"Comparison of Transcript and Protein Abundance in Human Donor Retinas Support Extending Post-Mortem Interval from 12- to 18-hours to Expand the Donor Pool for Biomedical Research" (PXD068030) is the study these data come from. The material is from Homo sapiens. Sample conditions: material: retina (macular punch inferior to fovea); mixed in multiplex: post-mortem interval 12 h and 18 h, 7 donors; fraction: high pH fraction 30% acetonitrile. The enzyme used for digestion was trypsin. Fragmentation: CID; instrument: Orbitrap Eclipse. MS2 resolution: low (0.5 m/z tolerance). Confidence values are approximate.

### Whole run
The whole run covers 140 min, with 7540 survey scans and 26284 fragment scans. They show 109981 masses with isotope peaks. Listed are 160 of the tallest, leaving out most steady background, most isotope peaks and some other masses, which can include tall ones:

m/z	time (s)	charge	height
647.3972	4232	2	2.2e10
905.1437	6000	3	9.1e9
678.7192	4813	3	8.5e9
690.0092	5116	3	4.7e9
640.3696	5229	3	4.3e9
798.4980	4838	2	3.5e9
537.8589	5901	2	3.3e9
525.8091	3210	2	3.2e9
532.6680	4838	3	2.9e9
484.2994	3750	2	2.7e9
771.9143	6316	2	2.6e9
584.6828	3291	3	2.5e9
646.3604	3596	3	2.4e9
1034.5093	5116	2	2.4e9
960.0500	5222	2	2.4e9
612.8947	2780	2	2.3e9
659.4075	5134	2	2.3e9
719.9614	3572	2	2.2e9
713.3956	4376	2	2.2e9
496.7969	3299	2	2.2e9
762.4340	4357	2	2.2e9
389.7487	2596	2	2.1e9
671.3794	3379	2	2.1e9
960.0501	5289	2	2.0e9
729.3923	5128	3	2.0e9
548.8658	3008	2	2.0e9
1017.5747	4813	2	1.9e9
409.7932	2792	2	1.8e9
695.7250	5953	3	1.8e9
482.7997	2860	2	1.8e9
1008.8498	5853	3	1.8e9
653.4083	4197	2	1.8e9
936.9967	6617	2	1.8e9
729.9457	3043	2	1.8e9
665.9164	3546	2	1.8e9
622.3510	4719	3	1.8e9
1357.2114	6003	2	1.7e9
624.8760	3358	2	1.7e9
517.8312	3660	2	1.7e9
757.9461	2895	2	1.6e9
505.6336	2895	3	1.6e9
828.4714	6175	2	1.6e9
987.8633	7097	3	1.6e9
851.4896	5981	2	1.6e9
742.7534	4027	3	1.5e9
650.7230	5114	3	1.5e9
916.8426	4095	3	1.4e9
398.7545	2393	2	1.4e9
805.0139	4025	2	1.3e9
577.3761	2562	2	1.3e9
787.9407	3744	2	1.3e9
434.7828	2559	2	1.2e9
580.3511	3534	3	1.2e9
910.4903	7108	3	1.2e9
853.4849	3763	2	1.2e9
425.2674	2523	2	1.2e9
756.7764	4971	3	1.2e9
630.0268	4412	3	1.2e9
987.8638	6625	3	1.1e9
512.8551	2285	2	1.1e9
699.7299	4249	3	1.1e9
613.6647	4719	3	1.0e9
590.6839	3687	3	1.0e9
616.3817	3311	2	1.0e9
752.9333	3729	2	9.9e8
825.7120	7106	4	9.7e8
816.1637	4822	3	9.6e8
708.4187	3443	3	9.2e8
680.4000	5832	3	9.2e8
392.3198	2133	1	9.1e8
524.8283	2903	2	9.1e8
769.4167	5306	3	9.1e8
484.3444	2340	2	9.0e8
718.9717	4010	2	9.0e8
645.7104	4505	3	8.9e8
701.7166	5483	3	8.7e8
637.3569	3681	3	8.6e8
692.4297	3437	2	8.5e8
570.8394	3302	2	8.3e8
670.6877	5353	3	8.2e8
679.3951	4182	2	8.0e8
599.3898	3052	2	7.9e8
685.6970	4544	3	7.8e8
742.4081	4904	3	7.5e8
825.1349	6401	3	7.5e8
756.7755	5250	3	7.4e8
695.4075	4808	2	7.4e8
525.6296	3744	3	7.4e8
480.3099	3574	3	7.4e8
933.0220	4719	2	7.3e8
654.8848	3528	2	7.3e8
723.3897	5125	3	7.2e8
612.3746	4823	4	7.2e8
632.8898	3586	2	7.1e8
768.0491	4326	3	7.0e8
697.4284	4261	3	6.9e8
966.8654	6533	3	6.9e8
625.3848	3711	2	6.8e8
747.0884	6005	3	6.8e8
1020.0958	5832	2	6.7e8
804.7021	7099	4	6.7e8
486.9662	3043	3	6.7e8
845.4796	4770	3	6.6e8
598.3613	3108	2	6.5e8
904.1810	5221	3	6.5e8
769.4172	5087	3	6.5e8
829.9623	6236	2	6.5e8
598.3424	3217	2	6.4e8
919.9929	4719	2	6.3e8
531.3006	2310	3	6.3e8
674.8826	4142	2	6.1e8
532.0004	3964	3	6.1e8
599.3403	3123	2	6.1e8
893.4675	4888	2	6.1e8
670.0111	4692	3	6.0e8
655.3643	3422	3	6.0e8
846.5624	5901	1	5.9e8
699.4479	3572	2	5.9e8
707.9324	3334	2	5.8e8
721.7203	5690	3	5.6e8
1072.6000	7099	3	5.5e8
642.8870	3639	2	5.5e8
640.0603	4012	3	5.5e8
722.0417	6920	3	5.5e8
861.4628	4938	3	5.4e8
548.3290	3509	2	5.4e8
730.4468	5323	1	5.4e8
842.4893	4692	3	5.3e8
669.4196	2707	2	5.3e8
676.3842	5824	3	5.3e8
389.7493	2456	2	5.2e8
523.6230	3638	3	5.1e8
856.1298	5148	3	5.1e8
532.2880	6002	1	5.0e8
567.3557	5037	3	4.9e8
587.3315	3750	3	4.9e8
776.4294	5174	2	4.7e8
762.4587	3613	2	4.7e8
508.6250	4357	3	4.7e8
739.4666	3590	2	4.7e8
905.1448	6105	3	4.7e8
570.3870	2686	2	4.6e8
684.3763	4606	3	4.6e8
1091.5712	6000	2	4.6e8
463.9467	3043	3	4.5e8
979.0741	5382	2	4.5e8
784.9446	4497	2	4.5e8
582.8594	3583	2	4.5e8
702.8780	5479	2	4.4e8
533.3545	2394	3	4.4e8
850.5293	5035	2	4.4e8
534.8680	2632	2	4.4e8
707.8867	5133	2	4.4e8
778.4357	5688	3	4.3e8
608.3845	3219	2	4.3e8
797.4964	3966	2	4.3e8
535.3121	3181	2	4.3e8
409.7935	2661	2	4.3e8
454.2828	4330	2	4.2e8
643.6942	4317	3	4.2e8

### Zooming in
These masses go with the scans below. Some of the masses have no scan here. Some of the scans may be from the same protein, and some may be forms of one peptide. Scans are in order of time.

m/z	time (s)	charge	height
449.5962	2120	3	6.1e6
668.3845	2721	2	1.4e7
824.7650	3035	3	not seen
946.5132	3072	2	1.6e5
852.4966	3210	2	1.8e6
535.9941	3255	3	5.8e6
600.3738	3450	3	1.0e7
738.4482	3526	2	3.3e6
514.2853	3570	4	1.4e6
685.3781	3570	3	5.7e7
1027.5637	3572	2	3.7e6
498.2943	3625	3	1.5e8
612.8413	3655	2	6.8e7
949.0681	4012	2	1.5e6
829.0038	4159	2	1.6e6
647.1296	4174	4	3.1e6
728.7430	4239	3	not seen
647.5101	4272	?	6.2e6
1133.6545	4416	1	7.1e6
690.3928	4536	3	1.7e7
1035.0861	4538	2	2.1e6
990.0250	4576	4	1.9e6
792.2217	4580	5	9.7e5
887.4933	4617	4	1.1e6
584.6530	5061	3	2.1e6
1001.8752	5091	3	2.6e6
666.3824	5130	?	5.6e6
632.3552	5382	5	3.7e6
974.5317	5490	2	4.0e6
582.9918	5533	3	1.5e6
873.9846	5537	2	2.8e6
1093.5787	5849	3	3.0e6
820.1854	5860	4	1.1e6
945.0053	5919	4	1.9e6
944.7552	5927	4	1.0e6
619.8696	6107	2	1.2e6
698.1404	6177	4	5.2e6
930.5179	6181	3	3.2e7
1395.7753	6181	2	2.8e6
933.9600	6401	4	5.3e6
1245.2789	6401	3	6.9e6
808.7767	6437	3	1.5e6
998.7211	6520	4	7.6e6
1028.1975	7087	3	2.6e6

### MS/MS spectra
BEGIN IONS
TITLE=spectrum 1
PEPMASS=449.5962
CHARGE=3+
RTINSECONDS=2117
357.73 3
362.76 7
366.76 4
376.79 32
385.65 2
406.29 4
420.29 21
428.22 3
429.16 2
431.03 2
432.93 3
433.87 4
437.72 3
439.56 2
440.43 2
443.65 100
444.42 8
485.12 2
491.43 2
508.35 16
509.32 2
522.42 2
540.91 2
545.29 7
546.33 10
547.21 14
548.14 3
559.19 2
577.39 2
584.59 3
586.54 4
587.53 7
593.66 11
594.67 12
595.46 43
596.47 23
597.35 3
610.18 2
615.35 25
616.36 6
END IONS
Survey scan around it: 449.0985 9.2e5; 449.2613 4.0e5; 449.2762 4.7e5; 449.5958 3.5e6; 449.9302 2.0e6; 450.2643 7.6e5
Assignments: 508.35 y2 +GK(+304.21), 595.46 y3 +S, 420.29 b5++, 443.65 precursor-H2O+++, 509.32 y2 13C
Top candidate: (+304.21)-M(+15.99)SGRSGK(+304.21)
Certainty: 70%
Close rivals: nothing close
From: Core histone macro-H2A.2 (MACROH2A2, Q9P0M6), if the peptide is right

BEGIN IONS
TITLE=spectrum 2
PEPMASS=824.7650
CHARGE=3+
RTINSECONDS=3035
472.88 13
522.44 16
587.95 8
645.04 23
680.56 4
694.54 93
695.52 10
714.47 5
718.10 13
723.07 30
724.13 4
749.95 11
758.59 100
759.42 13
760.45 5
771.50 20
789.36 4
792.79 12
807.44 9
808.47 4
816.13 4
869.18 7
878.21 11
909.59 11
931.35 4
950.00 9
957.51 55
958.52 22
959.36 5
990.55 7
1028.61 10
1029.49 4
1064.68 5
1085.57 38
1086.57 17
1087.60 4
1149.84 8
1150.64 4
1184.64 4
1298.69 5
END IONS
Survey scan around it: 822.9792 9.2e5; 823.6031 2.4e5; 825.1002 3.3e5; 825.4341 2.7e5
Assignments: 718.10 y7, 789.36 y8 +A, 957.51 y10 +PA, 1028.61 y11 +A, 1085.57 y12 +G, 1184.64 y13 +V, 1298.69 y14 +N, 472.88 b7++, 522.44 b8++ +V, 587.95 b9++ +M, 645.04 b10++ +N, 723.07 b12++ +VG, 758.59 b13++ +A, 878.21 b16++ +PAA, 1064.68 b20++, 1149.84 b22++ +AV, 771.50 y8-H2O, 869.18 b16-H2O++, 694.54 b11++ or y22+++, 958.52 y10 13C, 1029.49 y11 13C, 1086.57 y12 13C
Top candidate: (+304.21)-SGSHTVAVMNVGAPAAGMNAAVR
Certainty: 99%
Close rivals: nothing close
From: ATP-dependent 6-phosphofructokinase, muscle type (PFKM, P08237)

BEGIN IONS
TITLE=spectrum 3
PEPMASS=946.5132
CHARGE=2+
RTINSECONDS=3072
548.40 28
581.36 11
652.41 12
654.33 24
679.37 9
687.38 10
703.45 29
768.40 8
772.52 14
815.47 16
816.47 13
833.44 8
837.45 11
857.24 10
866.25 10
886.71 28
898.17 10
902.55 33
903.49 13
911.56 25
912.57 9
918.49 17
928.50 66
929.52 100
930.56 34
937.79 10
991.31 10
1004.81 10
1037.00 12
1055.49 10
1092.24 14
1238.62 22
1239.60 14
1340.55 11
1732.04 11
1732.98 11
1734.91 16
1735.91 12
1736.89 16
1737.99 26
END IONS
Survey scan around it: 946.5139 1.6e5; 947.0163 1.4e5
Assignments: 652.41 y4, 837.45 y6 +GQ, 1238.62 y10, 654.33 b3 +(+304.21)-SYV, 768.40 b5 +GG, 1055.49 b7 +WT, 937.79 precursor-H2O++, 1239.60 y10 13C
Top candidate: (+304.21)-SYVGGWTGQGGSK(+304.21)
Certainty: 70%
Close rivals: nothing close
From: ATP-dependent 6-phosphofructokinase, muscle type (PFKM, P08237), if the peptide is right

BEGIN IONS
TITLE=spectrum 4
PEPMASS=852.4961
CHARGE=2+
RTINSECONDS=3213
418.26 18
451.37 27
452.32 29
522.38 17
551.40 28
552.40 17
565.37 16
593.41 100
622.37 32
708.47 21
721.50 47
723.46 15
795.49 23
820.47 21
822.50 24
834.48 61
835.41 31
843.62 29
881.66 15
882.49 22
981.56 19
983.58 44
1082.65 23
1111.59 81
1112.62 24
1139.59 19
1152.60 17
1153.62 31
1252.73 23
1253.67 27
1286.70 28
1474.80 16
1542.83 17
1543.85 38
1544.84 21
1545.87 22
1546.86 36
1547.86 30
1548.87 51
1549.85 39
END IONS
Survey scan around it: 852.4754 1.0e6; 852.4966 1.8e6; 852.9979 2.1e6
Assignments: 451.37 y1 +K(+304.21), 522.38 y2 +A, 593.41 y3 +A, 708.47 y4 +N(+0.98), 795.49 y5 +S, 882.49 y6 +S, 983.58 y7 +T, 1082.65 y8 +V, 1153.62 y9 +A, 1252.73 y10 +V, 452.32 b1 +(+304.21)-F, 551.40 b2 +V, 622.37 b3 +A, 721.50 b4 +V, 822.50 b5 +T, 1111.59 b8 +SSN(+0.98), 1253.67 b10 +AA, 843.62 precursor-H2O++, 1112.62 b8 13C
Top candidate: (+304.21)-FVAVTSSN(+0.98)AAK(+304.21)
Certainty: 99%
Close rivals: nothing close
From: Dihydropyrimidinase-related protein 5 (DPYSL5, Q9BPU6)

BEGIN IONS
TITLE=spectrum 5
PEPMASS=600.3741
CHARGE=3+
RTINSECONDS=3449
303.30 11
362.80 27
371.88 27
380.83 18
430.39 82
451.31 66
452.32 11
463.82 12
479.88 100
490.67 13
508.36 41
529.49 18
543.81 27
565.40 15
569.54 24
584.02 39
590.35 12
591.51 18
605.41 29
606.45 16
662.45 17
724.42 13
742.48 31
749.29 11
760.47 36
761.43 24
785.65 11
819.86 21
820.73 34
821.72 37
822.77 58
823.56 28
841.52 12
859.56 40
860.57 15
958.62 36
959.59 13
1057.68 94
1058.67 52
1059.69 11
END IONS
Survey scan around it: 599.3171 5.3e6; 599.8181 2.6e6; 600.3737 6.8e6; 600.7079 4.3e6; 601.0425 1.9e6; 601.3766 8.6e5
Assignments: 451.31 y1 +K(+304.21), 508.36 y2 +G, 605.41 y3 +P, 303.30 y3++, 742.48 y4 +H, 371.88 y4++, 841.52 y5 +V, 590.35 b3 +(+304.21)-LGD, 760.47 b5 +VA, 380.83 b5++, 859.56 b6 +V, 430.39 b6++, 958.62 b7 +V, 479.88 b7++, 1057.68 b8 +V, 529.49 b8++, 724.42 y4-H2O, 452.32 y1 13C, 860.57 b6 13C, 959.59 b7 13C, 1058.67 b8 13C
Top candidate: (+304.21)-LGDVAVVVHPGK(+304.21)
Certainty: 99%
Close rivals: nothing close
From: Dihydropyrimidinase-related protein 5 (DPYSL5, Q9BPU6)

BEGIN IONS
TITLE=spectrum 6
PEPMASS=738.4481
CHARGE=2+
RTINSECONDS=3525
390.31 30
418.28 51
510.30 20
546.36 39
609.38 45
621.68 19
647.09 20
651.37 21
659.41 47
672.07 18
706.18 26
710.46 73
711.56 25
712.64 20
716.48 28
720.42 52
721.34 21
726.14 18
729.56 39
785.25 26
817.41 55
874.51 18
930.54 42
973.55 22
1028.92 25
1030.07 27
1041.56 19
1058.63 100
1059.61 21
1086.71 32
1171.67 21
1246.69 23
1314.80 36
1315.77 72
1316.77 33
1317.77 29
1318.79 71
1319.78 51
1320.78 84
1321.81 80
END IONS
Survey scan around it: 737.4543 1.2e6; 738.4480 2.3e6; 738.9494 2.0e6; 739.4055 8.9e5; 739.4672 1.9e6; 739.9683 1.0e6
Assignments: 817.41 y9, 930.54 y10 +L, 1058.63 y11 +Q, 418.28 b1 +(+304.21)-L, 546.36 b2 +Q, 659.41 b3 +L, 716.48 b4 +G, 874.51 b6 +GT, 973.55 b7 +V, 1086.71 b8 +I, 1041.56 y11-NH3, 390.31 a1 or y4, 729.56 precursor-H2O++, 1059.61 y11 13C
Top candidate: (+304.21)-LQLGGTVIGSAR
Certainty: 99%
Close rivals: nothing close
From: ATP-dependent 6-phosphofructokinase, muscle type (PFKM, P08237)

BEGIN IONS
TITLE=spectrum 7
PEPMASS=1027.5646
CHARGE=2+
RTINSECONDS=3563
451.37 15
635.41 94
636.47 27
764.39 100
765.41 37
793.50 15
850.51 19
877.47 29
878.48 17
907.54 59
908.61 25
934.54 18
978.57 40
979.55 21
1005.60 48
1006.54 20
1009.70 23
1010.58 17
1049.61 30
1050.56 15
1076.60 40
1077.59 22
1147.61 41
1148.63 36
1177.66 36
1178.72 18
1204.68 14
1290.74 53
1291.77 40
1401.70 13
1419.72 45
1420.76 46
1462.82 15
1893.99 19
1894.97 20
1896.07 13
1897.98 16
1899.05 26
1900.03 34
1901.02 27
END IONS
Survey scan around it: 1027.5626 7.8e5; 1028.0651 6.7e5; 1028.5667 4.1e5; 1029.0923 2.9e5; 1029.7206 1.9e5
Assignments: 451.37 y1 +K(+304.21), 635.41 y3 +PS, 793.50 y5 +GT, 850.51 y6 +G, 907.54 y7 +G, 978.57 y8 +A, 1049.61 y9 +A, 1177.66 y11 +GA, 1290.74 y12 +L, 1462.82 y14 +GD, 764.39 b4, 877.47 b5 +L, 934.54 b6 +G, 1005.60 b7 +A, 1076.60 b8 +A, 1147.61 b9 +A, 1204.68 b10 +G, 1419.72 b13 +GGT, 1401.70 b13-H2O, 636.47 y3 13C, 765.41 b4 13C, 878.48 b5 13C, 908.61 y7 13C, 979.55 y8 13C, 1006.54 b7 13C, 1050.56 y9 13C, 1077.59 b8 13C, 1148.63 b9 13C, 1178.72 y11 13C, 1291.77 y12 13C, 1420.76 b13 13C
Top candidate: (+304.21)-TWGDLGAAAGGGTPSK(+304.21)
Certainty: 99%
Close rivals: nothing close
From: cAMP-dependent protein kinase type II-beta regulatory subunit (PRKAR2B, P31323)

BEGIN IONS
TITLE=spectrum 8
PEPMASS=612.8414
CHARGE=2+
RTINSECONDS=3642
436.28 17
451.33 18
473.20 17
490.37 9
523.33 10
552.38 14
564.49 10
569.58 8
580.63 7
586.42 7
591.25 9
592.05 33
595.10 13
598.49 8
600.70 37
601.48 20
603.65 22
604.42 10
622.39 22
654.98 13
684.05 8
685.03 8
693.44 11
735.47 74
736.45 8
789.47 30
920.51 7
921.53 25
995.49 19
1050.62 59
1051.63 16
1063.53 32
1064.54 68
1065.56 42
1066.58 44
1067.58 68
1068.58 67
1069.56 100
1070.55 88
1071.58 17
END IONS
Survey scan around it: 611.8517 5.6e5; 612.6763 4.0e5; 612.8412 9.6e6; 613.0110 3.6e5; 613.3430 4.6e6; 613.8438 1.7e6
Assignments: 490.37 y3 +WER, 789.47 y6 +SVI, 436.28 b1 +(+304.21)-M, 523.33 b2 +S, 622.39 b3 +V, 735.47 b4 +I, 921.53 b5 +W, 1050.62 b6 +E, 473.20 y3-NH3, 586.42 y4-NH3, 736.45 b4 13C, 1051.63 b6 13C
Top candidate: (+304.21)-MSVIWER
Certainty: 99%
Close rivals: nothing close
From: Dihydropyrimidinase-related protein 5 (DPYSL5, Q9BPU6)

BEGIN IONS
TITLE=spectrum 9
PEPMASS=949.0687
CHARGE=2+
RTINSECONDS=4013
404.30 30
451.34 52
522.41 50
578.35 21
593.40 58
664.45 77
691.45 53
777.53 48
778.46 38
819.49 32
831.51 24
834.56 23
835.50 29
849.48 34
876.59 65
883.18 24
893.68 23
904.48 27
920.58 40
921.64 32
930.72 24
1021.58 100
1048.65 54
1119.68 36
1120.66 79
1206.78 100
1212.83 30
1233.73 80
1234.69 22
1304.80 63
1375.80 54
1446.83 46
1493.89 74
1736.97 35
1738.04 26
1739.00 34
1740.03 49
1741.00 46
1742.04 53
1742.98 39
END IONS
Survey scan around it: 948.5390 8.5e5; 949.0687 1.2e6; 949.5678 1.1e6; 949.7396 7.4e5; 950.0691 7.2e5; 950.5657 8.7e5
Assignments: 451.34 y1 +K(+304.21), 522.41 y2 +A, 593.40 y3 +A, 664.45 y4 +A, 777.53 y5 +I, 876.59 y6 +V, 1048.65 y8 +GD, 1119.68 y9 +A, 1206.78 y10 +S, 1493.89 y13 +SSI, 404.30 b1 +(+304.21)-V, 578.35 b3 +SS, 691.45 b4 +I, 849.48 b6 +SA, 1021.58 b8 +GD, 1120.66 b9 +V, 1233.73 b10 +I, 1304.80 b11 +A, 1375.80 b12 +A, 1446.83 b13 +A, 831.51 b6-H2O, 1234.69 b10 13C
Top candidate: (+304.21)-VSSISAGDVIAAAK(+304.21)
Certainty: 99%
Close rivals: nothing close
From: Dihydropyrimidinase-related protein 5 (DPYSL5, Q9BPU6)

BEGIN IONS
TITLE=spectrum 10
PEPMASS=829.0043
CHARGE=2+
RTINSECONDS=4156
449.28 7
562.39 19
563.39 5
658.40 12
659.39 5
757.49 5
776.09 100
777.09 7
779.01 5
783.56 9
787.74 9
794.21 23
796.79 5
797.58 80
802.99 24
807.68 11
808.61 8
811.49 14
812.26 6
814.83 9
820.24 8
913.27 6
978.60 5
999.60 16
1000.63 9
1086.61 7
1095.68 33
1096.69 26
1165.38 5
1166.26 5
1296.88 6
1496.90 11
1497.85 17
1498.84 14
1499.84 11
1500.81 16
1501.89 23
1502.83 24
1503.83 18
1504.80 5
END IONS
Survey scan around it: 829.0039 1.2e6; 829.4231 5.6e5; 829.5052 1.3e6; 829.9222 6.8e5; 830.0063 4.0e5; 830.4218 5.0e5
Assignments: 658.40 y6, 757.49 y7 +V, 1095.68 y10 +PQL, 449.28 b2 +(+304.21)-GS, 562.39 b3 +L, 659.39 b4 +P, 999.60 b7 +QLV, 1086.61 b8 +S, 1296.88 b10 +PI, 820.24 precursor-H2O++, 563.39 b3 13C, 1000.63 b7 13C, 1096.69 y10 13C
Top candidate: (+304.21)-GSLPQLVSPIVSR
Certainty: 99%
Close rivals: nothing close
From: Multiple PDZ domain protein (MPDZ, O75970)

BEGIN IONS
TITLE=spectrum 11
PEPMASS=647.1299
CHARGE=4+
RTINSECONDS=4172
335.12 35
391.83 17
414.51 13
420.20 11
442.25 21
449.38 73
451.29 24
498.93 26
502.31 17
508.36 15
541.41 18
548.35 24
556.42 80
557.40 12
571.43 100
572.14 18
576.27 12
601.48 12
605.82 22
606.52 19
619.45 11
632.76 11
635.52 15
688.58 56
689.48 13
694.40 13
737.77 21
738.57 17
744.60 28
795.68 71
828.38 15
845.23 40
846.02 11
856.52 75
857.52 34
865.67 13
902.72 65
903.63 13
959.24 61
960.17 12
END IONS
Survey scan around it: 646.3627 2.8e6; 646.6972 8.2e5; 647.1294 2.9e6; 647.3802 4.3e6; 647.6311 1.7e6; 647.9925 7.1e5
Assignments: 856.52 y8, 688.58 y10++ +SK(+304.21), 795.68 y12++ +DV, 845.23 y13++ +V, 902.72 y14++ +D, 959.24 y15++ +I, 442.25 b1 +(+304.21)-H, 541.41 b2 +V, 335.12 b3++ +Q, 391.83 b4++ +I, 449.38 b5++ +D, 498.93 b6++ +V, 556.42 b7++ +D, 605.82 b8++ +V, 865.67 b10++ +SK(+304.21), 857.52 y8 13C
Top candidate: (+304.21)-HVQIDVDVSK(+304.21)PDLTAALR
Certainty: 99%
Close rivals: nothing close
From: Vimentin (VIM, P08670)

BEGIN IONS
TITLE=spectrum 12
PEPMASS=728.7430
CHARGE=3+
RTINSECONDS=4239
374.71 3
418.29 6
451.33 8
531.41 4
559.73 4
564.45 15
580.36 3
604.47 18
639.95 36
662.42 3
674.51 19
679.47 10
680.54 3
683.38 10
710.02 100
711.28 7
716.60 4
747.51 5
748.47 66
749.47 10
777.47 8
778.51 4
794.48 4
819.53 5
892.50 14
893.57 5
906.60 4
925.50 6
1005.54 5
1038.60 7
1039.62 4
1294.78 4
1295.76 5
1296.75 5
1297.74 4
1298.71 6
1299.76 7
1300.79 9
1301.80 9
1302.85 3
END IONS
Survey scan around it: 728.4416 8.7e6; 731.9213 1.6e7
Assignments: 451.33 y1 +K(+304.21), 580.36 y2 +E, 748.47 y4 +PA, 374.71 y4++, 819.53 y5 +A, 906.60 y6 +S, 639.95 b10++, 683.38 b11++ +S, 674.51 b11-H2O++, 710.02 b12-H2O++, 749.47 y4 13C
Top candidate: (+304.21)-GNFLELSAAASAPAEK(+304.21)
Certainty: 90%
Close rivals: nothing close
From: von Willebrand factor A domain-containing protein 1 (VWA1, Q6PCB0)

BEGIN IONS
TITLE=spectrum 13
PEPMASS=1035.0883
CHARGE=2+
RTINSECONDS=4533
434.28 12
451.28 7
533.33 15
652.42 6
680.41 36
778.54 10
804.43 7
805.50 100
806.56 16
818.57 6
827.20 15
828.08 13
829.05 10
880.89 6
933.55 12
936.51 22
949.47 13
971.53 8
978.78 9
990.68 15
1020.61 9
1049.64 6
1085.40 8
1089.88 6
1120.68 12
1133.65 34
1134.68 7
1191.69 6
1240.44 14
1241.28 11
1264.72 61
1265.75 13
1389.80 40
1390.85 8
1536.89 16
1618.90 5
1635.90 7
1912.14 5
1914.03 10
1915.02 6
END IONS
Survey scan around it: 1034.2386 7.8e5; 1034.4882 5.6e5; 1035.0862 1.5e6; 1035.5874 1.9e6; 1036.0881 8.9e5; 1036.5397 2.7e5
Assignments: 451.28 y1 +K(+304.21), 805.50 y5, 936.51 y6 +M, 1049.64 y7 +L, 1120.68 y8 +A, 1191.69 y9 +A, 1389.80 y11 +PT, 1536.89 y12 +F, 1635.90 y13 +V, 818.57 y13++, 434.28 b1 +(+304.21)-E, 533.33 b2 +V, 680.41 b3 +F, 949.47 b6 +PTA, 1020.61 b7 +A, 1133.65 b8 +L, 1264.72 b9 +M, 652.42 a3, 806.56 y5 13C, 1134.68 b8 13C, 1265.75 b9 13C, 1390.85 y11 13C
Top candidate: (+304.21)-EVFPTAALMPGAEK(+304.21)
Certainty: 99%
Close rivals: nothing close
From: Pseudouridine-5'-phosphatase (PUDP, Q08623)

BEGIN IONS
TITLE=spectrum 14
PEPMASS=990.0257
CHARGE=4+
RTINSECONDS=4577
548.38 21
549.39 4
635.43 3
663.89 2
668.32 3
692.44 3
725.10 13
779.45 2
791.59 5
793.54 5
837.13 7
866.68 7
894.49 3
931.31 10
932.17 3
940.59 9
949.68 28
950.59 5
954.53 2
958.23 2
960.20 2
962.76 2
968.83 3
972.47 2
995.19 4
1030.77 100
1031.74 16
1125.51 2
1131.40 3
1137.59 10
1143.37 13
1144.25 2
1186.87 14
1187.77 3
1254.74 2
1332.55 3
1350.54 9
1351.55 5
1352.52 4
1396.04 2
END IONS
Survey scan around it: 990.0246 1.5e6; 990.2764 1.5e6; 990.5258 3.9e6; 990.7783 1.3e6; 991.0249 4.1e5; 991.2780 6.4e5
Assignments: 548.38 y2 +PK(+304.21), 635.43 y3 +S, 692.44 y4 +G, 779.45 y5 +S, 894.49 y6 +D, 1254.74 y10, 793.54 y13++ +PSF, 837.13 y14++ +S, 949.68 y16++ +PQ, 725.10 b8++, 866.68 b10++ +PW, 931.31 b11++ +E, 995.19 b13++ +GA, 1030.77 b14++ +A, 1143.37 b16++ +PQ, 1186.87 b17++ +S, 1396.04 b21++, 940.59 y16-H2O++, 549.39 y2 13C
Top candidate: (+304.21)-K(+304.21)PSLVSDLPWEGAAPQSPSFSGSEDSGSPK(+304.21)
Certainty: 99%
Close rivals: nothing close
From: Beta-2-syntrophin (SNTB2, Q13425)

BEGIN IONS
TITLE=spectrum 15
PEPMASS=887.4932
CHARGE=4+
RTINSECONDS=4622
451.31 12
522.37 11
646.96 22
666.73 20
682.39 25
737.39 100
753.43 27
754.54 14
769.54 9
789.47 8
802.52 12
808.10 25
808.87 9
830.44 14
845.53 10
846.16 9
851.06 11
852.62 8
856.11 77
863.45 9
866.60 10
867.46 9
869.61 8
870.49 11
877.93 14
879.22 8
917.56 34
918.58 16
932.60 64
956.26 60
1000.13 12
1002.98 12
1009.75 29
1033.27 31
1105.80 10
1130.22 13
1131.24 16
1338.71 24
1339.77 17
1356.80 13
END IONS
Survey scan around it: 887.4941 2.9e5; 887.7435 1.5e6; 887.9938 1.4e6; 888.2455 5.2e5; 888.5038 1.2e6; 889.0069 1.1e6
Assignments: 451.31 y1 +K(+304.21), 522.37 y2 +A, 682.39 y3 +C(+57.02), 753.43 y4 +A, 866.60 y5 +L, 1338.71 y9, 802.52 b5, 917.56 b6 +D, 666.73 b13+++, 737.39 b15+++ +PD, 808.10 b17+++ +PD, 932.60 b20+++ +IFL, 956.26 b21+++ +A, 1033.27 b23+++ +C(+57.02)A, 769.54 b16+++ or y15+++, 845.53 b18+++ or y17+++, 918.58 b6 13C, 1339.77 y9 13C
Top candidate: (+304.21)-IVLGDDPEVQHGK(+304.21)PDPDIFLAC(+57.02)AK(+304.21)
Certainty: 99%
Close rivals: nothing close
From: Pseudouridine-5'-phosphatase (PUDP, Q08623)

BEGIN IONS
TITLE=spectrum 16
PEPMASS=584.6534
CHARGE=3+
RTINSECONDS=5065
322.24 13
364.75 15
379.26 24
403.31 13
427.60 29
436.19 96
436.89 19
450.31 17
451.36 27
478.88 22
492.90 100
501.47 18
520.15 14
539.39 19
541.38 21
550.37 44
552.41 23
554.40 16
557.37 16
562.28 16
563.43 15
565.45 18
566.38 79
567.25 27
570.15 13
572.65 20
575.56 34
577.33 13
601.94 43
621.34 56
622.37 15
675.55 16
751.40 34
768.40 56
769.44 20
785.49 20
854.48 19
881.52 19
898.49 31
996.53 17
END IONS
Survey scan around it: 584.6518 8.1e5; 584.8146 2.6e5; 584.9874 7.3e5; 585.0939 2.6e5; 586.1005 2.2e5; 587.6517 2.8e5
Assignments: 403.31 y3 +IDR, 550.37 y4 +F, 621.34 y5 +A, 768.40 y6 +F, 881.52 y7 +L, 996.53 y8 +D, 322.24 b4++, 436.19 b6++ +LD, 492.90 b7++ +L, 566.38 b8++ +F, 601.94 b9++ +A, 675.55 b10++ +F, 557.37 b8-H2O++, 622.37 y5 13C, 769.44 y6 13C
Top candidate: (+304.21)-HGSGLDLFAFIDR
Certainty: 99%
Close rivals: nothing close
From: PAS domain-containing serine/threonine-protein kinase (PASK, Q96RG2)

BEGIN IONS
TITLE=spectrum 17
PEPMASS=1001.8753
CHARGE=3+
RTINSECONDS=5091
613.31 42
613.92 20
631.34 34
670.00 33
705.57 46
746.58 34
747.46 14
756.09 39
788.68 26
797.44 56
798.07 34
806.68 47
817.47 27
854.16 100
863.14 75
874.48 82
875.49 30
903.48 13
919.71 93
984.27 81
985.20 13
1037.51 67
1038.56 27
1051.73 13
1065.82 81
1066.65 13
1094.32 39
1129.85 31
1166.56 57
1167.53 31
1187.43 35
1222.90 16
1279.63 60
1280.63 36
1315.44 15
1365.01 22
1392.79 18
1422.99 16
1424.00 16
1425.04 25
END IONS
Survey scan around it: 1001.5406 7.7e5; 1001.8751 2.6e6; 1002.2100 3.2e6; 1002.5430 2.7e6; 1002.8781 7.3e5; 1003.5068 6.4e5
Assignments: 631.34 y6, 746.58 y7 +D, 817.47 y8 +A, 874.48 y9 +G, 1037.51 y10 +Y, 1166.56 y11 +E, 1279.63 y12 +L, 798.07 y15++ +TTL, 670.00 b6++, 705.57 b7++ +A, 756.09 b8++ +T, 806.68 b9++ +T, 863.14 b10++ +L, 919.71 b11++ +L, 984.27 b12++ +E, 1065.82 b13++ +Y, 1094.32 b14++ +G, 1129.85 b15++ +A, 1187.43 b16++ +D, 1222.90 b17++ +A, 1315.44 b19++ +NA, 1365.01 b20++ +V, 613.31 b5++ or y6-H2O, 1392.79 y13 or b7-NH3, 875.49 y9 13C, 1038.56 y10 13C, 1167.53 y11 13C, 1280.63 y12 13C
Top candidate: (+304.21)-K(+304.21)NQMDIATTLLEYGADANAVTR
Certainty: 99%
Close rivals: nothing close
From: Ankyrin-3 (ANK3, Q12955)

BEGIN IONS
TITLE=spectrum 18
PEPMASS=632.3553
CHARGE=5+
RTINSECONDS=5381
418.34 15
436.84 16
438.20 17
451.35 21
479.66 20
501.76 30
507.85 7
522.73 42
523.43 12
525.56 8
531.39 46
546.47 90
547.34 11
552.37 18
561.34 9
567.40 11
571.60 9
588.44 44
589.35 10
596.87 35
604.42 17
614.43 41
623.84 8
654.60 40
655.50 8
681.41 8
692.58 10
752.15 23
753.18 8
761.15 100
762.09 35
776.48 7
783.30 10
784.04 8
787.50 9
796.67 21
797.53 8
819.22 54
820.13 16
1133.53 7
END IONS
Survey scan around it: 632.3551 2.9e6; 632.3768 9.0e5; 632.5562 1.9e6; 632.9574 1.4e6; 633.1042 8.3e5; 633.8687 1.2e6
Assignments: 451.35 y1 +K(+304.21), 552.37 y2 +T, 681.41 y3 +E, 761.15 y10++, 796.67 y11++ +A, 776.48 b4, 654.60 b6++ +VK(+304.21), 783.30 b8++ +EE, 819.22 b9++ +A, 752.15 y10-H2O++, 787.50 y11-H2O++
Top candidate: (+304.21)-GLDWVK(+304.21)EEAPDILC(+57.02)LQETK(+304.21) via the M+1 peak
Certainty: 80%
Close rivals: nothing close
From: DNA repair nuclease/redox regulator APEX1 (APEX1, P27695), if the peptide is right

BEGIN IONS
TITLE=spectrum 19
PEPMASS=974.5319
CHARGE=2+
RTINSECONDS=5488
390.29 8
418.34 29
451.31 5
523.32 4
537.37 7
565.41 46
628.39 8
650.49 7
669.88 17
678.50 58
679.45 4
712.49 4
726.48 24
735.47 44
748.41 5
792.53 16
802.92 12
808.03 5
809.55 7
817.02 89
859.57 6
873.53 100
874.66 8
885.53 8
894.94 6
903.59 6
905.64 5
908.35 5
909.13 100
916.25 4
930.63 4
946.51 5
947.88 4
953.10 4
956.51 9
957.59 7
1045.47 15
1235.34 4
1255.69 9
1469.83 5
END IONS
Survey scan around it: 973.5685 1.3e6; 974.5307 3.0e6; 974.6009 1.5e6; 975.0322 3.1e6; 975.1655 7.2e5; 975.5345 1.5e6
Assignments: 903.59 y8, 748.41 b5, 885.53 b6 +H, 1045.47 b7 +C(+57.02), 1255.69 b9 +PI, 628.39 b9++, 1469.83 b11 +TL, 735.47 b11++, 817.02 b12++ +Y, 873.53 b13++ +L, 909.13 b14++ +A, 669.88 b10-H2O++, 726.48 b11-H2O++
Top candidate: (+304.21)-ALGSDHC(+57.02)PITLYLAL
Certainty: 99%
Close rivals: nothing close
From: DNA repair nuclease/redox regulator APEX1 (APEX1, P27695)

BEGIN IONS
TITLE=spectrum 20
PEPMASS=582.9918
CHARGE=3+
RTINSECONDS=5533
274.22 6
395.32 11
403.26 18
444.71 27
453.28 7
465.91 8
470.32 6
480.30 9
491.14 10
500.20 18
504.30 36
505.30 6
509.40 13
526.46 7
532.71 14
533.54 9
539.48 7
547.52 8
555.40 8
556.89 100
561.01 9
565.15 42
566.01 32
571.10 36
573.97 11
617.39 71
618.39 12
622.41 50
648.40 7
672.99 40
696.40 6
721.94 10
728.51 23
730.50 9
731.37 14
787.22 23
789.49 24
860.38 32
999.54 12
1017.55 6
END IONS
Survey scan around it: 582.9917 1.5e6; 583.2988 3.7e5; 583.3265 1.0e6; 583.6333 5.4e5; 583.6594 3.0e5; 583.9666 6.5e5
Assignments: 274.22 y2 +VR, 403.26 y3 +E, 504.30 y4 +T, 617.39 y5 +I, 730.50 y6 +I, 526.46 y9++ +FSS, 696.40 b3 +(+304.21)-YLD, 465.91 b5++ +FS, 1017.55 b6 +S, 509.40 b6++, 622.41 b8++ +II, 672.99 b9++ +T, 787.22 b11++ +EV, 999.54 b6-H2O, 500.20 b6-H2O++, 556.89 b7-H2O++, 728.51 b10-H2O++, 505.30 y4 13C, 618.39 y5 13C
Top candidate: (+304.21)-YLDFSSIITEVR
Certainty: 99%
Close rivals: nothing close
From: Keratin, type II cytoskeletal 78 (KRT78, Q8N1N4) (or a close relative), a common contaminant

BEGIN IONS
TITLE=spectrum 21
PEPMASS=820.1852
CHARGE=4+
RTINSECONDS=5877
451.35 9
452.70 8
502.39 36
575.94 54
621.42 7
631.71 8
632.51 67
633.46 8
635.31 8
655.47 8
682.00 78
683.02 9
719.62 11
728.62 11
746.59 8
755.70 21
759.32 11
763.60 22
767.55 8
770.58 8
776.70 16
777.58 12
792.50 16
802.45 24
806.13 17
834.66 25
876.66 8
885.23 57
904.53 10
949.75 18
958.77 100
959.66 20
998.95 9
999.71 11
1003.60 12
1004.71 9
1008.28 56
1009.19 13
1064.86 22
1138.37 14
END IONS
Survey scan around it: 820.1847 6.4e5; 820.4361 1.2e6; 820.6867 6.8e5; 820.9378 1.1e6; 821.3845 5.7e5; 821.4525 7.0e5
Assignments: 655.47 y13++, 834.66 y16++ +DNE, 885.23 y17++ +T, 958.77 y18++ +F, 1008.28 y19++ +V, 1064.86 y20++ +I, 1138.37 y21++ +F, 621.42 b3 +(+304.21)-TNT, 904.53 b6 +PAD, 1003.60 b7 +V, 575.94 b8++ +F, 632.51 b9++ +I, 682.00 b10++ +V, 806.13 b12++ +FT, 502.39 b2-H2O or b7++, 759.32 y21+++ or y7-H2O, 1004.71 b7 13C
Top candidate: (+304.21)-TNTPADVFIVFTDNETFAGGVHPAIALR
Certainty: 90%
Close rivals: nothing close
From: RNA-binding protein RO60 (RO60, P10155)

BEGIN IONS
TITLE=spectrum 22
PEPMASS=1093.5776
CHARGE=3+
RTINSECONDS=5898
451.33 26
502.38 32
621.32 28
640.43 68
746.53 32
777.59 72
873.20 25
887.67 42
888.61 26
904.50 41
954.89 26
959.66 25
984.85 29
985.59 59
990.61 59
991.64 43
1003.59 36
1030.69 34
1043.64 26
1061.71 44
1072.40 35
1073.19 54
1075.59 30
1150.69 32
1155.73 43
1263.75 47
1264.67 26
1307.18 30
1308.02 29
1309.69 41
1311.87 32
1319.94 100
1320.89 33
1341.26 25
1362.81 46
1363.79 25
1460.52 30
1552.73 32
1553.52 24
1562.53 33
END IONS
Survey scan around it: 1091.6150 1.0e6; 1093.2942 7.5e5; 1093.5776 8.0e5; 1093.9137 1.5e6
Assignments: 640.43 y6, 777.59 y7 +H, 990.61 y10 +GGV, 1061.71 y11 +A, 1309.69 y13 +TF, 621.32 b3 +(+304.21)-TNT, 904.50 b6 +PAD, 1003.59 b7 +V, 1150.69 b8 +F, 1263.75 b9 +I, 1362.81 b10 +V, 984.85 b15++, 1319.94 b22++, 1460.52 b25++ +PAI, 1043.64 y11-H2O, 502.38 b2-H2O or b7++, 1552.73 y15 or b27++, 991.64 y10 13C, 1264.67 b9 13C, 1363.79 b10 13C
Top candidate: (+304.21)-TNTPADVFIVFTDNETFAGGVHPAIALR via the M+1 peak
Certainty: 80%
Close rivals: (+304.21)-TNTPADVFIVFTDN(+0.98)ETFAGGVHPAIALR (prob. 10%)
From: RNA-binding protein RO60 (RO60, P10155)

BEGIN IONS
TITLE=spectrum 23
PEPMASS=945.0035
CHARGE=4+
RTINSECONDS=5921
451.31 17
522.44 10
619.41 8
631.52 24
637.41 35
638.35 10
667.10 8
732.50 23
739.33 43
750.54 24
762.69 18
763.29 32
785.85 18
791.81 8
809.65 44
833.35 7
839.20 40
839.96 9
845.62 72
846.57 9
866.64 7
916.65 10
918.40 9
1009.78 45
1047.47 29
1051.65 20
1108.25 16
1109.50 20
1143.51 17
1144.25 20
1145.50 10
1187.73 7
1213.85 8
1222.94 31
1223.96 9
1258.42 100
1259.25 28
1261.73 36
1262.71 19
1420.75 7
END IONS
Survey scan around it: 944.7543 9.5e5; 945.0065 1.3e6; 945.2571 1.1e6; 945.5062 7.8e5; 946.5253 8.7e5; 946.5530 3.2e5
Assignments: 451.31 y1 +K(+304.21), 522.44 y2 +A, 637.41 y3 +D, 750.54 y4 +I, 1261.73 y8, 631.52 y8++, 667.10 y9++ +A, 1051.65 b17++, 1108.25 b18++ +L, 1143.51 b19++ +A, 1222.94 b21++ +SA, 1258.42 b22++ +A, 1420.75 b25++ +PDL, 619.41 y3-H2O, 732.50 y4-H2O, 1213.85 b21-H2O++, 638.35 y3 13C, 1262.71 y8 13C
Top candidate: (+304.21)-GTFVPDILHGNFQEGGQLASAAPDLWIDAK(+304.21) via the M+1 peak
Certainty: 50%
Close rivals: (+304.21)-GTFVPDILHGN(+0.98)FQEGGQLASAAPDLWIDAK(+304.21) (prob. 20%); (+304.21)-GTFVPDILHGNFQ(+0.98)EGGQLASAAPDLWIDAK(+304.21) (prob. 5%)
From: Protein prune homolog 2 (PRUNE2, Q8WUY3), if the peptide is right

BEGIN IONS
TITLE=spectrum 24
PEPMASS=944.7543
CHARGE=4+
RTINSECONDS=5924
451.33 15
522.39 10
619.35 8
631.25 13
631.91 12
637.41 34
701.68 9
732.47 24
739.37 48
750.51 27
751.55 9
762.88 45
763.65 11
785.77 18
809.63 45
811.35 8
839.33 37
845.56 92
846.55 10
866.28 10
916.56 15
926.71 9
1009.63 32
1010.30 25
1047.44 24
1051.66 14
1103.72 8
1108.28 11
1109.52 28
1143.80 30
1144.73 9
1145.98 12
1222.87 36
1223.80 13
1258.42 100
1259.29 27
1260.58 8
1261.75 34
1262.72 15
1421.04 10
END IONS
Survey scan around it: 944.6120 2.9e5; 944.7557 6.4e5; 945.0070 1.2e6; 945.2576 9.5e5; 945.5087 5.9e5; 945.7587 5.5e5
Assignments: 451.33 y1 +K(+304.21), 522.39 y2 +A, 637.41 y3 +D, 750.51 y4 +I, 1261.75 y8, 866.28 b13++, 1051.66 b17++, 1108.28 b18++ +L, 1143.80 b19++ +A, 1222.87 b21++ +SA, 1258.42 b22++ +A, 1421.04 b25++ +PDL, 619.35 y3-H2O, 732.47 y4-H2O, 751.55 y4 13C, 1262.72 y8 13C
Top candidate: (+304.21)-GTFVPDILHGNFQEGGQLASAAPDLWIDAK(+304.21)
Certainty: 90%
Close rivals: nothing close
From: Protein prune homolog 2 (PRUNE2, Q8WUY3)

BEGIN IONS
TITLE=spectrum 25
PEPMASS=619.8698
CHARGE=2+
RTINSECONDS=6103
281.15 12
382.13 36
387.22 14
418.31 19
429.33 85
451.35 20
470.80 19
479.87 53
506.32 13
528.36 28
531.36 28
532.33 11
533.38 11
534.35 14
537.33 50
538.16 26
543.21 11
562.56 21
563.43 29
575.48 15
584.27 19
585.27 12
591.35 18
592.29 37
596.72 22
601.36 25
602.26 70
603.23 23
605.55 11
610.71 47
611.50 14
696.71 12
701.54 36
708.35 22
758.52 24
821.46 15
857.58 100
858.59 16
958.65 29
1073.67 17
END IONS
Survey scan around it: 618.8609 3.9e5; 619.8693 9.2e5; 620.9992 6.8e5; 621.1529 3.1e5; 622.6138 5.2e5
Assignments: 281.15 y2 +DF, 382.13 y3 +T, 708.35 y7, 821.46 y8 +L, 418.31 b1 +(+304.21)-L, 531.36 b2 +L, 701.54 b4 +GL, 758.52 b5 +G, 857.58 b6 +V, 958.65 b7 +T, 1073.67 b8 +D, 610.71 precursor-H2O++, 532.33 b2 13C, 858.59 b6 13C
Top candidate: (+304.21)-LLGLGVTDF
Certainty: 99%
Close rivals: nothing close
From: Myosin-14 (MYH14, Q7Z406)

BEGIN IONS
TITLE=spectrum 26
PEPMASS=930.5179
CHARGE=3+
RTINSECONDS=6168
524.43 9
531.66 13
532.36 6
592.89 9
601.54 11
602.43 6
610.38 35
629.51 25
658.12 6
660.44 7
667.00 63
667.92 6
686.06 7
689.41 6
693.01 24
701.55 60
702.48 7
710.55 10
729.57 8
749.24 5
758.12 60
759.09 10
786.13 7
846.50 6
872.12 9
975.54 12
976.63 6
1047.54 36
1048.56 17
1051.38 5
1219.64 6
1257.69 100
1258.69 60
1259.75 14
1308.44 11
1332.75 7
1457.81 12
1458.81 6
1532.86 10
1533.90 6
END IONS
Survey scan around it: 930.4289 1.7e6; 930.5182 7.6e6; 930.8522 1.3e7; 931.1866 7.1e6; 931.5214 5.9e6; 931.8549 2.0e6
Assignments: 689.41 y6, 1047.54 y9 +PNF, 524.43 y9++, 1257.69 y11 +PL, 629.51 y11++, 1457.81 y13 +SL, 729.57 y13++, 786.13 y14++ +I, 660.44 b3 +(+304.21)-LLE, 846.50 b5 +GE, 975.54 b6 +E, 1219.64 b8 +SR(+0.98), 610.38 b8++, 1332.75 b9 +I, 667.00 b9++, 710.55 b10++ +S, 1532.86 b11 +L, 872.12 b13++ +PL, 1051.38 b16++ +PNF, 1308.44 b21++, 601.54 b8-H2O++, 758.12 b11-H2O++, 976.63 b6 13C, 1048.56 y9 13C, 1258.69 y11 13C, 1458.81 y13 13C, 1533.90 b11 13C
Top candidate: (+304.21)-LLEGEESR(+0.98)ISLPLPNFSSLNLR
Certainty: 90%
Close rivals: nothing close
From: Vimentin (VIM, P08670)

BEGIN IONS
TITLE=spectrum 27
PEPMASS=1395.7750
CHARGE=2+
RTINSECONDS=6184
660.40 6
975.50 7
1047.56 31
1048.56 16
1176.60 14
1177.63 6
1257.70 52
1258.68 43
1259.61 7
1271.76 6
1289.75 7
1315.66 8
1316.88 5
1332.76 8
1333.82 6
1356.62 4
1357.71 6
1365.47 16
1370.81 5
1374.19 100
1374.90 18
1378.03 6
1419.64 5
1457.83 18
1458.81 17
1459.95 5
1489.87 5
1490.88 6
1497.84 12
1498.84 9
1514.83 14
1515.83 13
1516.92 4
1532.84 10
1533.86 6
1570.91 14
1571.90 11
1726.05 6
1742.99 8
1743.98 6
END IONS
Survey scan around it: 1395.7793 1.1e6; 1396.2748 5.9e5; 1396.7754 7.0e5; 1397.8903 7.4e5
Assignments: 1048.56 y9, 1258.68 y11 +PL, 1458.81 y13 +SL, 1571.90 y14 +I, 660.40 b3 +(+304.21)-LLE, 975.50 b6 +GEE, 1514.83 b11-NH3, 1259.61 y11 13C, 1459.95 y13 13C, 1515.83 b11-NH3 13C
Top candidate: (+304.21)-LLEGEESRISLPLPN(+0.98)FSSLNLR via the M+1 peak
Certainty: 40%
Close rivals: (+304.21)-LLEGEESRISLPLPNFSSLN(+0.98)LR via the M+1 peak (prob. 35%); (+304.21)-LLEGEESRISLPLPNFSSLNLR via the M+2 peak (prob. 10%)
From: Vimentin (VIM, P08670)

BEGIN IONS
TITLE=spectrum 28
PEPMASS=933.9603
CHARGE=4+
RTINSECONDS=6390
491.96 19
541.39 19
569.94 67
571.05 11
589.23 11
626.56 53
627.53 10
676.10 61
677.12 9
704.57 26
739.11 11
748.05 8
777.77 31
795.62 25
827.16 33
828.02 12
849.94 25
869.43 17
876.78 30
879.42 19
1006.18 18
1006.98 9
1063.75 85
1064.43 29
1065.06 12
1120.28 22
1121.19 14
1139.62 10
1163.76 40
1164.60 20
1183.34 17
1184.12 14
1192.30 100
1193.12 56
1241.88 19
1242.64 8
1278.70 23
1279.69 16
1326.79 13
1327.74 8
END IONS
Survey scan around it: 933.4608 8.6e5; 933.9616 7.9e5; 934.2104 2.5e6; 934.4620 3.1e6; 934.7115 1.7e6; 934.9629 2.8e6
Assignments: 1006.18 y18++, 1063.75 y19++ +D, 1120.28 y20++ +I, 1163.76 y21++ +S, 1192.30 y22++ +G, 1241.88 y23++ +V, 1326.79 y25++ +GL, 869.43 b5, 491.96 b6++ +I, 569.94 b8++ +VG, 626.56 b9++ +L, 676.10 b10++ +V, 704.57 b11++ +G
Top candidate: (+304.21)-SSYLNIVGLVGSIDNDFC(+57.02)GTDMTIGTDSALHR
Certainty: 90%
Close rivals: nothing close
From: ATP-dependent 6-phosphofructokinase, muscle type (PFKM, P08237)

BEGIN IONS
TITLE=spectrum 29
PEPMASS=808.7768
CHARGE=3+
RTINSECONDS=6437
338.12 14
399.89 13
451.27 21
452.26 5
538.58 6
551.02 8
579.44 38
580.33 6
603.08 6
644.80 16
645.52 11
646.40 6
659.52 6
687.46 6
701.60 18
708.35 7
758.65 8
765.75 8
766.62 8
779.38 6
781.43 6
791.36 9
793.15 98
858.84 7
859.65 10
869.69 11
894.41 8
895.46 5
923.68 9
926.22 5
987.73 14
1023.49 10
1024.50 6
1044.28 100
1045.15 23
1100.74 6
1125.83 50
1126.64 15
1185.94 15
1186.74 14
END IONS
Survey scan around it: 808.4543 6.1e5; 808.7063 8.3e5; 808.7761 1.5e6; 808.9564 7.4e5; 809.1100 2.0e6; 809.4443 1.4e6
Assignments: 338.12 y2 +YR, 451.27 y3 +L, 708.35 y5 +EQ, 779.38 y6 +A, 894.41 y7 +D, 1023.49 y8 +E, 869.69 y15++, 926.22 y16++ +L, 687.46 b4, 758.65 b5 +A, 859.65 b6 +T, 1100.74 b8 +QL, 644.80 b10++ +GM, 701.60 b11++ +L, 765.75 b12++ +E, 923.68 b15++ +DAE, 1044.28 b17++ +QL, 1125.83 b18++ +Y, 659.52 a4, 579.44 y4 or b9++, 987.73 b7 or b16++, 452.26 y3 13C, 895.46 y7 13C, 1024.50 y8 13C
Top candidate: (+304.21)-VAVLATQLGMLEDAEQLYR
Certainty: 99%
Close rivals: nothing close
From: Intraflagellar transport protein 140 homolog (IFT140, Q96RY7)

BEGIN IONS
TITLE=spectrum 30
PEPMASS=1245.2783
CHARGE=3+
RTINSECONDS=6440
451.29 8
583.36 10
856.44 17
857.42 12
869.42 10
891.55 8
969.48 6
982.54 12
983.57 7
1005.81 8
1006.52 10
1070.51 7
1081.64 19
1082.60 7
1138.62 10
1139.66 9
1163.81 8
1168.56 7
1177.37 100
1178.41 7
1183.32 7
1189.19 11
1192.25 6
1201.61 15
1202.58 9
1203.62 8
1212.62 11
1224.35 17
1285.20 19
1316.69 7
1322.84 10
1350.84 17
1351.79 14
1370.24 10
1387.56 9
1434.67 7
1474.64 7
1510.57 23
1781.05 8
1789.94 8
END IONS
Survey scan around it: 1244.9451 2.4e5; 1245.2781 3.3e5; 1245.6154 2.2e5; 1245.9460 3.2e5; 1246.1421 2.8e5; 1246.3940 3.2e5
Assignments: 583.36 y5, 856.44 y8 +GTD, 969.48 y9 +I, 1070.51 y10 +T, 1201.61 y11 +M, 1316.69 y12 +D, 1474.64 y14 +GT, 891.55 y16++ +FC(+57.02), 1005.81 y18++ +ND, 1163.81 y21++ +SID, 1192.25 y22++ +G, 869.42 b5, 982.54 b6 +I, 1081.64 b7 +V, 1138.62 b8 +G, 1350.84 b10 +LV, 451.29 a2, 1322.84 a10, 857.42 y8 13C, 983.57 b6 13C, 1082.60 b7 13C, 1139.66 b8 13C, 1202.58 y11 13C, 1351.79 b10 13C
Top candidate: (+304.21)-SSYLNIVGLVGSIDNDFC(+57.02)GTDMTIGTDSALHR via the M+1 peak
Certainty: 85%
Close rivals: nothing close
From: ATP-dependent 6-phosphofructokinase, muscle type (PFKM, P08237)

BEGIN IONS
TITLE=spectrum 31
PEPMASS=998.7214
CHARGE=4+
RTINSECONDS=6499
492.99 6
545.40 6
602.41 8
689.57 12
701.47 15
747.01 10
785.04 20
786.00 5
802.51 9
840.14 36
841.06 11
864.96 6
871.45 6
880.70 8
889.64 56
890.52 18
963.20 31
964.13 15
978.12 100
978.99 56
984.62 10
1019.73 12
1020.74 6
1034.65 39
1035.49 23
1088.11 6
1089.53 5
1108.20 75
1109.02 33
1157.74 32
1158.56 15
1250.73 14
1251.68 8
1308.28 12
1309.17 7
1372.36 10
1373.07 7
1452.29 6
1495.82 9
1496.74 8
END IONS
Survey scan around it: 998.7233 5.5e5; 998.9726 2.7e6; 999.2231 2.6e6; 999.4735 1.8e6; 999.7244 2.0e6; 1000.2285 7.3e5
Assignments: 785.04 y12++, 864.96 y13++ +C(+57.02), 978.12 y15++ +PE, 1034.65 y16++ +I, 1108.20 y17++ +F, 1157.74 y18++ +V, 1250.73 y19++ +W, 1308.28 y20++ +D, 1372.36 y22++ +GA, 1452.29 y23++ +C(+57.02), 1495.82 y24++ +S, 602.41 b3 +(+304.21)-LAL, 701.47 b4 +V, 802.51 b5 +T, 889.64 b6 +S, 1089.53 b8 +LS, 545.40 b8++, 689.57 b11++ +C(+57.02)GA, 747.01 b12++ +D, 840.14 b13++ +W, 963.20 b15++ +VF, 1019.73 b16++ +I, 871.45 b6-H2O, 984.62 b7-H2O, 890.52 b6 13C
Top candidate: (+304.21)-LALVTSLSC(+57.02)GADWVFIPEC(+57.02)PPDDDWEEHLC(+57.02)R
Certainty: 99%
Close rivals: nothing close
From: ATP-dependent 6-phosphofructokinase, muscle type (PFKM, P08237)

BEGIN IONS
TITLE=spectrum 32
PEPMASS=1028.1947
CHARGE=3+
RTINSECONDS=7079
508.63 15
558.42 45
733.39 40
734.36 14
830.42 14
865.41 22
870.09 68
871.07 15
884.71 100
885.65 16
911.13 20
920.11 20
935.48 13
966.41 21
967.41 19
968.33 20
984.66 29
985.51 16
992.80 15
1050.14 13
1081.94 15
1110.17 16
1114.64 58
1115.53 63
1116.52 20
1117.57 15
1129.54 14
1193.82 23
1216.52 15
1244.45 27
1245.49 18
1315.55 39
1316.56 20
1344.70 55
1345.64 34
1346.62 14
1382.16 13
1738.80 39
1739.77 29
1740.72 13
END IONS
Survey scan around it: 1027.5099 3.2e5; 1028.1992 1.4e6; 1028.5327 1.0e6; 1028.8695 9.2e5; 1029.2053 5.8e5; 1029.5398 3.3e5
Assignments: 865.41 y6, 966.41 y7 +T, 1129.54 y8 +Y, 1244.45 y9 +D, 1315.55 y10 +A, 1738.80 y14, 870.09 y14++, 984.66 y16++ +TQ, 733.39 b4, 830.42 b5 +P, 1115.53 b7 +WV, 558.42 b7++, 1216.52 b8 +T, 1344.70 b9 +Q, 884.71 b13++, 920.11 b14++ +A, 911.13 b14-H2O++, 1050.14 b16-H2O++, 1193.82 b18-H2O++, 734.36 b4 13C, 1116.52 b7 13C, 1245.49 y9 13C, 1316.56 y10 13C, 1345.64 b9 13C, 1739.77 y14 13C
Top candidate: (+304.21)-LVTDPWVTQPVNLADYTWEEVFR
Certainty: 90%
Close rivals: nothing close
From: PAS domain-containing serine/threonine-protein kinase (PASK, Q96RG2)

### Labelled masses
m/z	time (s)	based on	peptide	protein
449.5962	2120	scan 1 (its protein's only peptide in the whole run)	(+304.21)-M(+15.99)SGRSGK(+304.21) (uncertain)	MACROH2A2, if the peptide is right (rests on one peptide)
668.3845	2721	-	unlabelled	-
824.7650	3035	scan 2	(+304.21)-SGSHTVAVMNVGAPAAGMNAAVR	PFKM
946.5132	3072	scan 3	(+304.21)-SYVGGWTGQGGSK(+304.21) (uncertain)	PFKM, if the peptide is right
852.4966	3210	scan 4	(+304.21)-FVAVTSSN(+0.98)AAK(+304.21)	DPYSL5
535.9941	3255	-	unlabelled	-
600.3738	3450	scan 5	(+304.21)-LGDVAVVVHPGK(+304.21)	DPYSL5
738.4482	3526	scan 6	(+304.21)-LQLGGTVIGSAR	PFKM
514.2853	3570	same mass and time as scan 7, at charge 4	(+304.21)-TWGDLGAAAGGGTPSK(+304.21)	PRKAR2B
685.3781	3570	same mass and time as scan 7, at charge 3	(+304.21)-TWGDLGAAAGGGTPSK(+304.21)	PRKAR2B
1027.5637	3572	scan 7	(+304.21)-TWGDLGAAAGGGTPSK(+304.21)	PRKAR2B
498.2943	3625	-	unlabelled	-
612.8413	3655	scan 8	(+304.21)-MSVIWER	DPYSL5
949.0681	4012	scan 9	(+304.21)-VSSISAGDVIAAAK(+304.21)	DPYSL5
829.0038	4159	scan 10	(+304.21)-GSLPQLVSPIVSR	MPDZ
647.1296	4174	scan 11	(+304.21)-HVQIDVDVSK(+304.21)PDLTAALR	VIM
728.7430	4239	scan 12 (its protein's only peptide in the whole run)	(+304.21)-GNFLELSAAASAPAEK(+304.21)	VWA1 (rests on one peptide)
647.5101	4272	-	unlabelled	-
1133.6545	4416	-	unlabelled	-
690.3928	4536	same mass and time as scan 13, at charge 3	(+304.21)-EVFPTAALMPGAEK(+304.21)	PUDP
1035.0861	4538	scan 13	(+304.21)-EVFPTAALMPGAEK(+304.21)	PUDP
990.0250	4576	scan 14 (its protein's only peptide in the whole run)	(+304.21)-K(+304.21)PSLVSDLPWEGAAPQSPSFSGSEDSGSPK(+304.21)	SNTB2 (rests on one peptide)
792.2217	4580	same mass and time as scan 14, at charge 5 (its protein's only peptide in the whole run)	(+304.21)-K(+304.21)PSLVSDLPWEGAAPQSPSFSGSEDSGSPK(+304.21)	SNTB2 (rests on one peptide)
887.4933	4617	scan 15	(+304.21)-IVLGDDPEVQHGK(+304.21)PDPDIFLAC(+57.02)AK(+304.21)	PUDP
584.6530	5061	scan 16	(+304.21)-HGSGLDLFAFIDR	PASK
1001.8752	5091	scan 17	(+304.21)-K(+304.21)NQMDIATTLLEYGADANAVTR	ANK3
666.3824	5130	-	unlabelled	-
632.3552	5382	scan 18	(+304.21)-GLDWVK(+304.21)EEAPDILC(+57.02)LQETK(+304.21) via the M+1 peak (uncertain)	APEX1, if the peptide is right
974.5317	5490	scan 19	(+304.21)-ALGSDHC(+57.02)PITLYLAL	APEX1
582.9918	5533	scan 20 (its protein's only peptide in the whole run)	(+304.21)-YLDFSSIITEVR	KRT78 (or a close relative), a contaminant (rests on one peptide)
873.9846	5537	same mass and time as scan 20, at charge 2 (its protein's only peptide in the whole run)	(+304.21)-YLDFSSIITEVR	KRT78 (or a close relative), a contaminant (rests on one peptide)
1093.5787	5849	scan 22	(+304.21)-TNTPADVFIVFTDNETFAGGVHPAIALR via the M+1 peak (uncertain)	RO60
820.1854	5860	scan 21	(+304.21)-TNTPADVFIVFTDNETFAGGVHPAIALR	RO60
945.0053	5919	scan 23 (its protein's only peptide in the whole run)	(+304.21)-GTFVPDILHGNFQEGGQLASAAPDLWIDAK(+304.21) via the M+1 peak (uncertain)	PRUNE2, if the peptide is right (rests on one peptide)
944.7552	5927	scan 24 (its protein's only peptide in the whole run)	(+304.21)-GTFVPDILHGNFQEGGQLASAAPDLWIDAK(+304.21)	PRUNE2 (rests on one peptide)
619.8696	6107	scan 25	(+304.21)-LLGLGVTDF	MYH14
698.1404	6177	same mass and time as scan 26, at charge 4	(+304.21)-LLEGEESR(+0.98)ISLPLPNFSSLNLR	VIM
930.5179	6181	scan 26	(+304.21)-LLEGEESR(+0.98)ISLPLPNFSSLNLR	VIM
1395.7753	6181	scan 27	(+304.21)-LLEGEESRISLPLPN(+0.98)FSSLNLR via the M+1 peak (uncertain)	VIM
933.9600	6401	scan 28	(+304.21)-SSYLNIVGLVGSIDNDFC(+57.02)GTDMTIGTDSALHR	PFKM
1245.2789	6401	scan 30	(+304.21)-SSYLNIVGLVGSIDNDFC(+57.02)GTDMTIGTDSALHR via the M+1 peak	PFKM
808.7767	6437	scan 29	(+304.21)-VAVLATQLGMLEDAEQLYR	IFT140
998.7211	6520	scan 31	(+304.21)-LALVTSLSC(+57.02)GADWVFIPEC(+57.02)PPDDDWEEHLC(+57.02)R	PFKM
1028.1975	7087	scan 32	(+304.21)-LVTDPWVTQPVNLADYTWEEVFR	PASK

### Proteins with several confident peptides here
- Scans 2, 6, 28, 30 and 31: 4 peptides of ATP-dependent 6-phosphofructokinase, muscle type (PFKM, P08237). These scans cover residues 77-88, 153-184, 215-245 and 398-420 of its 780 residues. Scan 3 may belong here too.
- Scans 4, 5, 8 and 9: 4 peptides of Dihydropyrimidinase-related protein 5 (DPYSL5, Q9BPU6). These scans cover residues 248-261, 355-361, 373-383 and 493-504 of its 564 residues.
- Scans 11, 26 and 27: 2 peptides of Vimentin (VIM, P08670). These scans cover residues 253-270 and 403-424 of its 466 residues.
- Scans 13 and 15: 2 peptides of Pseudouridine-5'-phosphatase (PUDP, Q08623). These scans cover residues 84-97 and 137-160 of its 228 residues.
- Scans 16 and 32: 2 peptides of PAS domain-containing serine/threonine-protein kinase (PASK, Q96RG2). These scans cover residues 1084-1096 and 1245-1267 of its 1323 residues.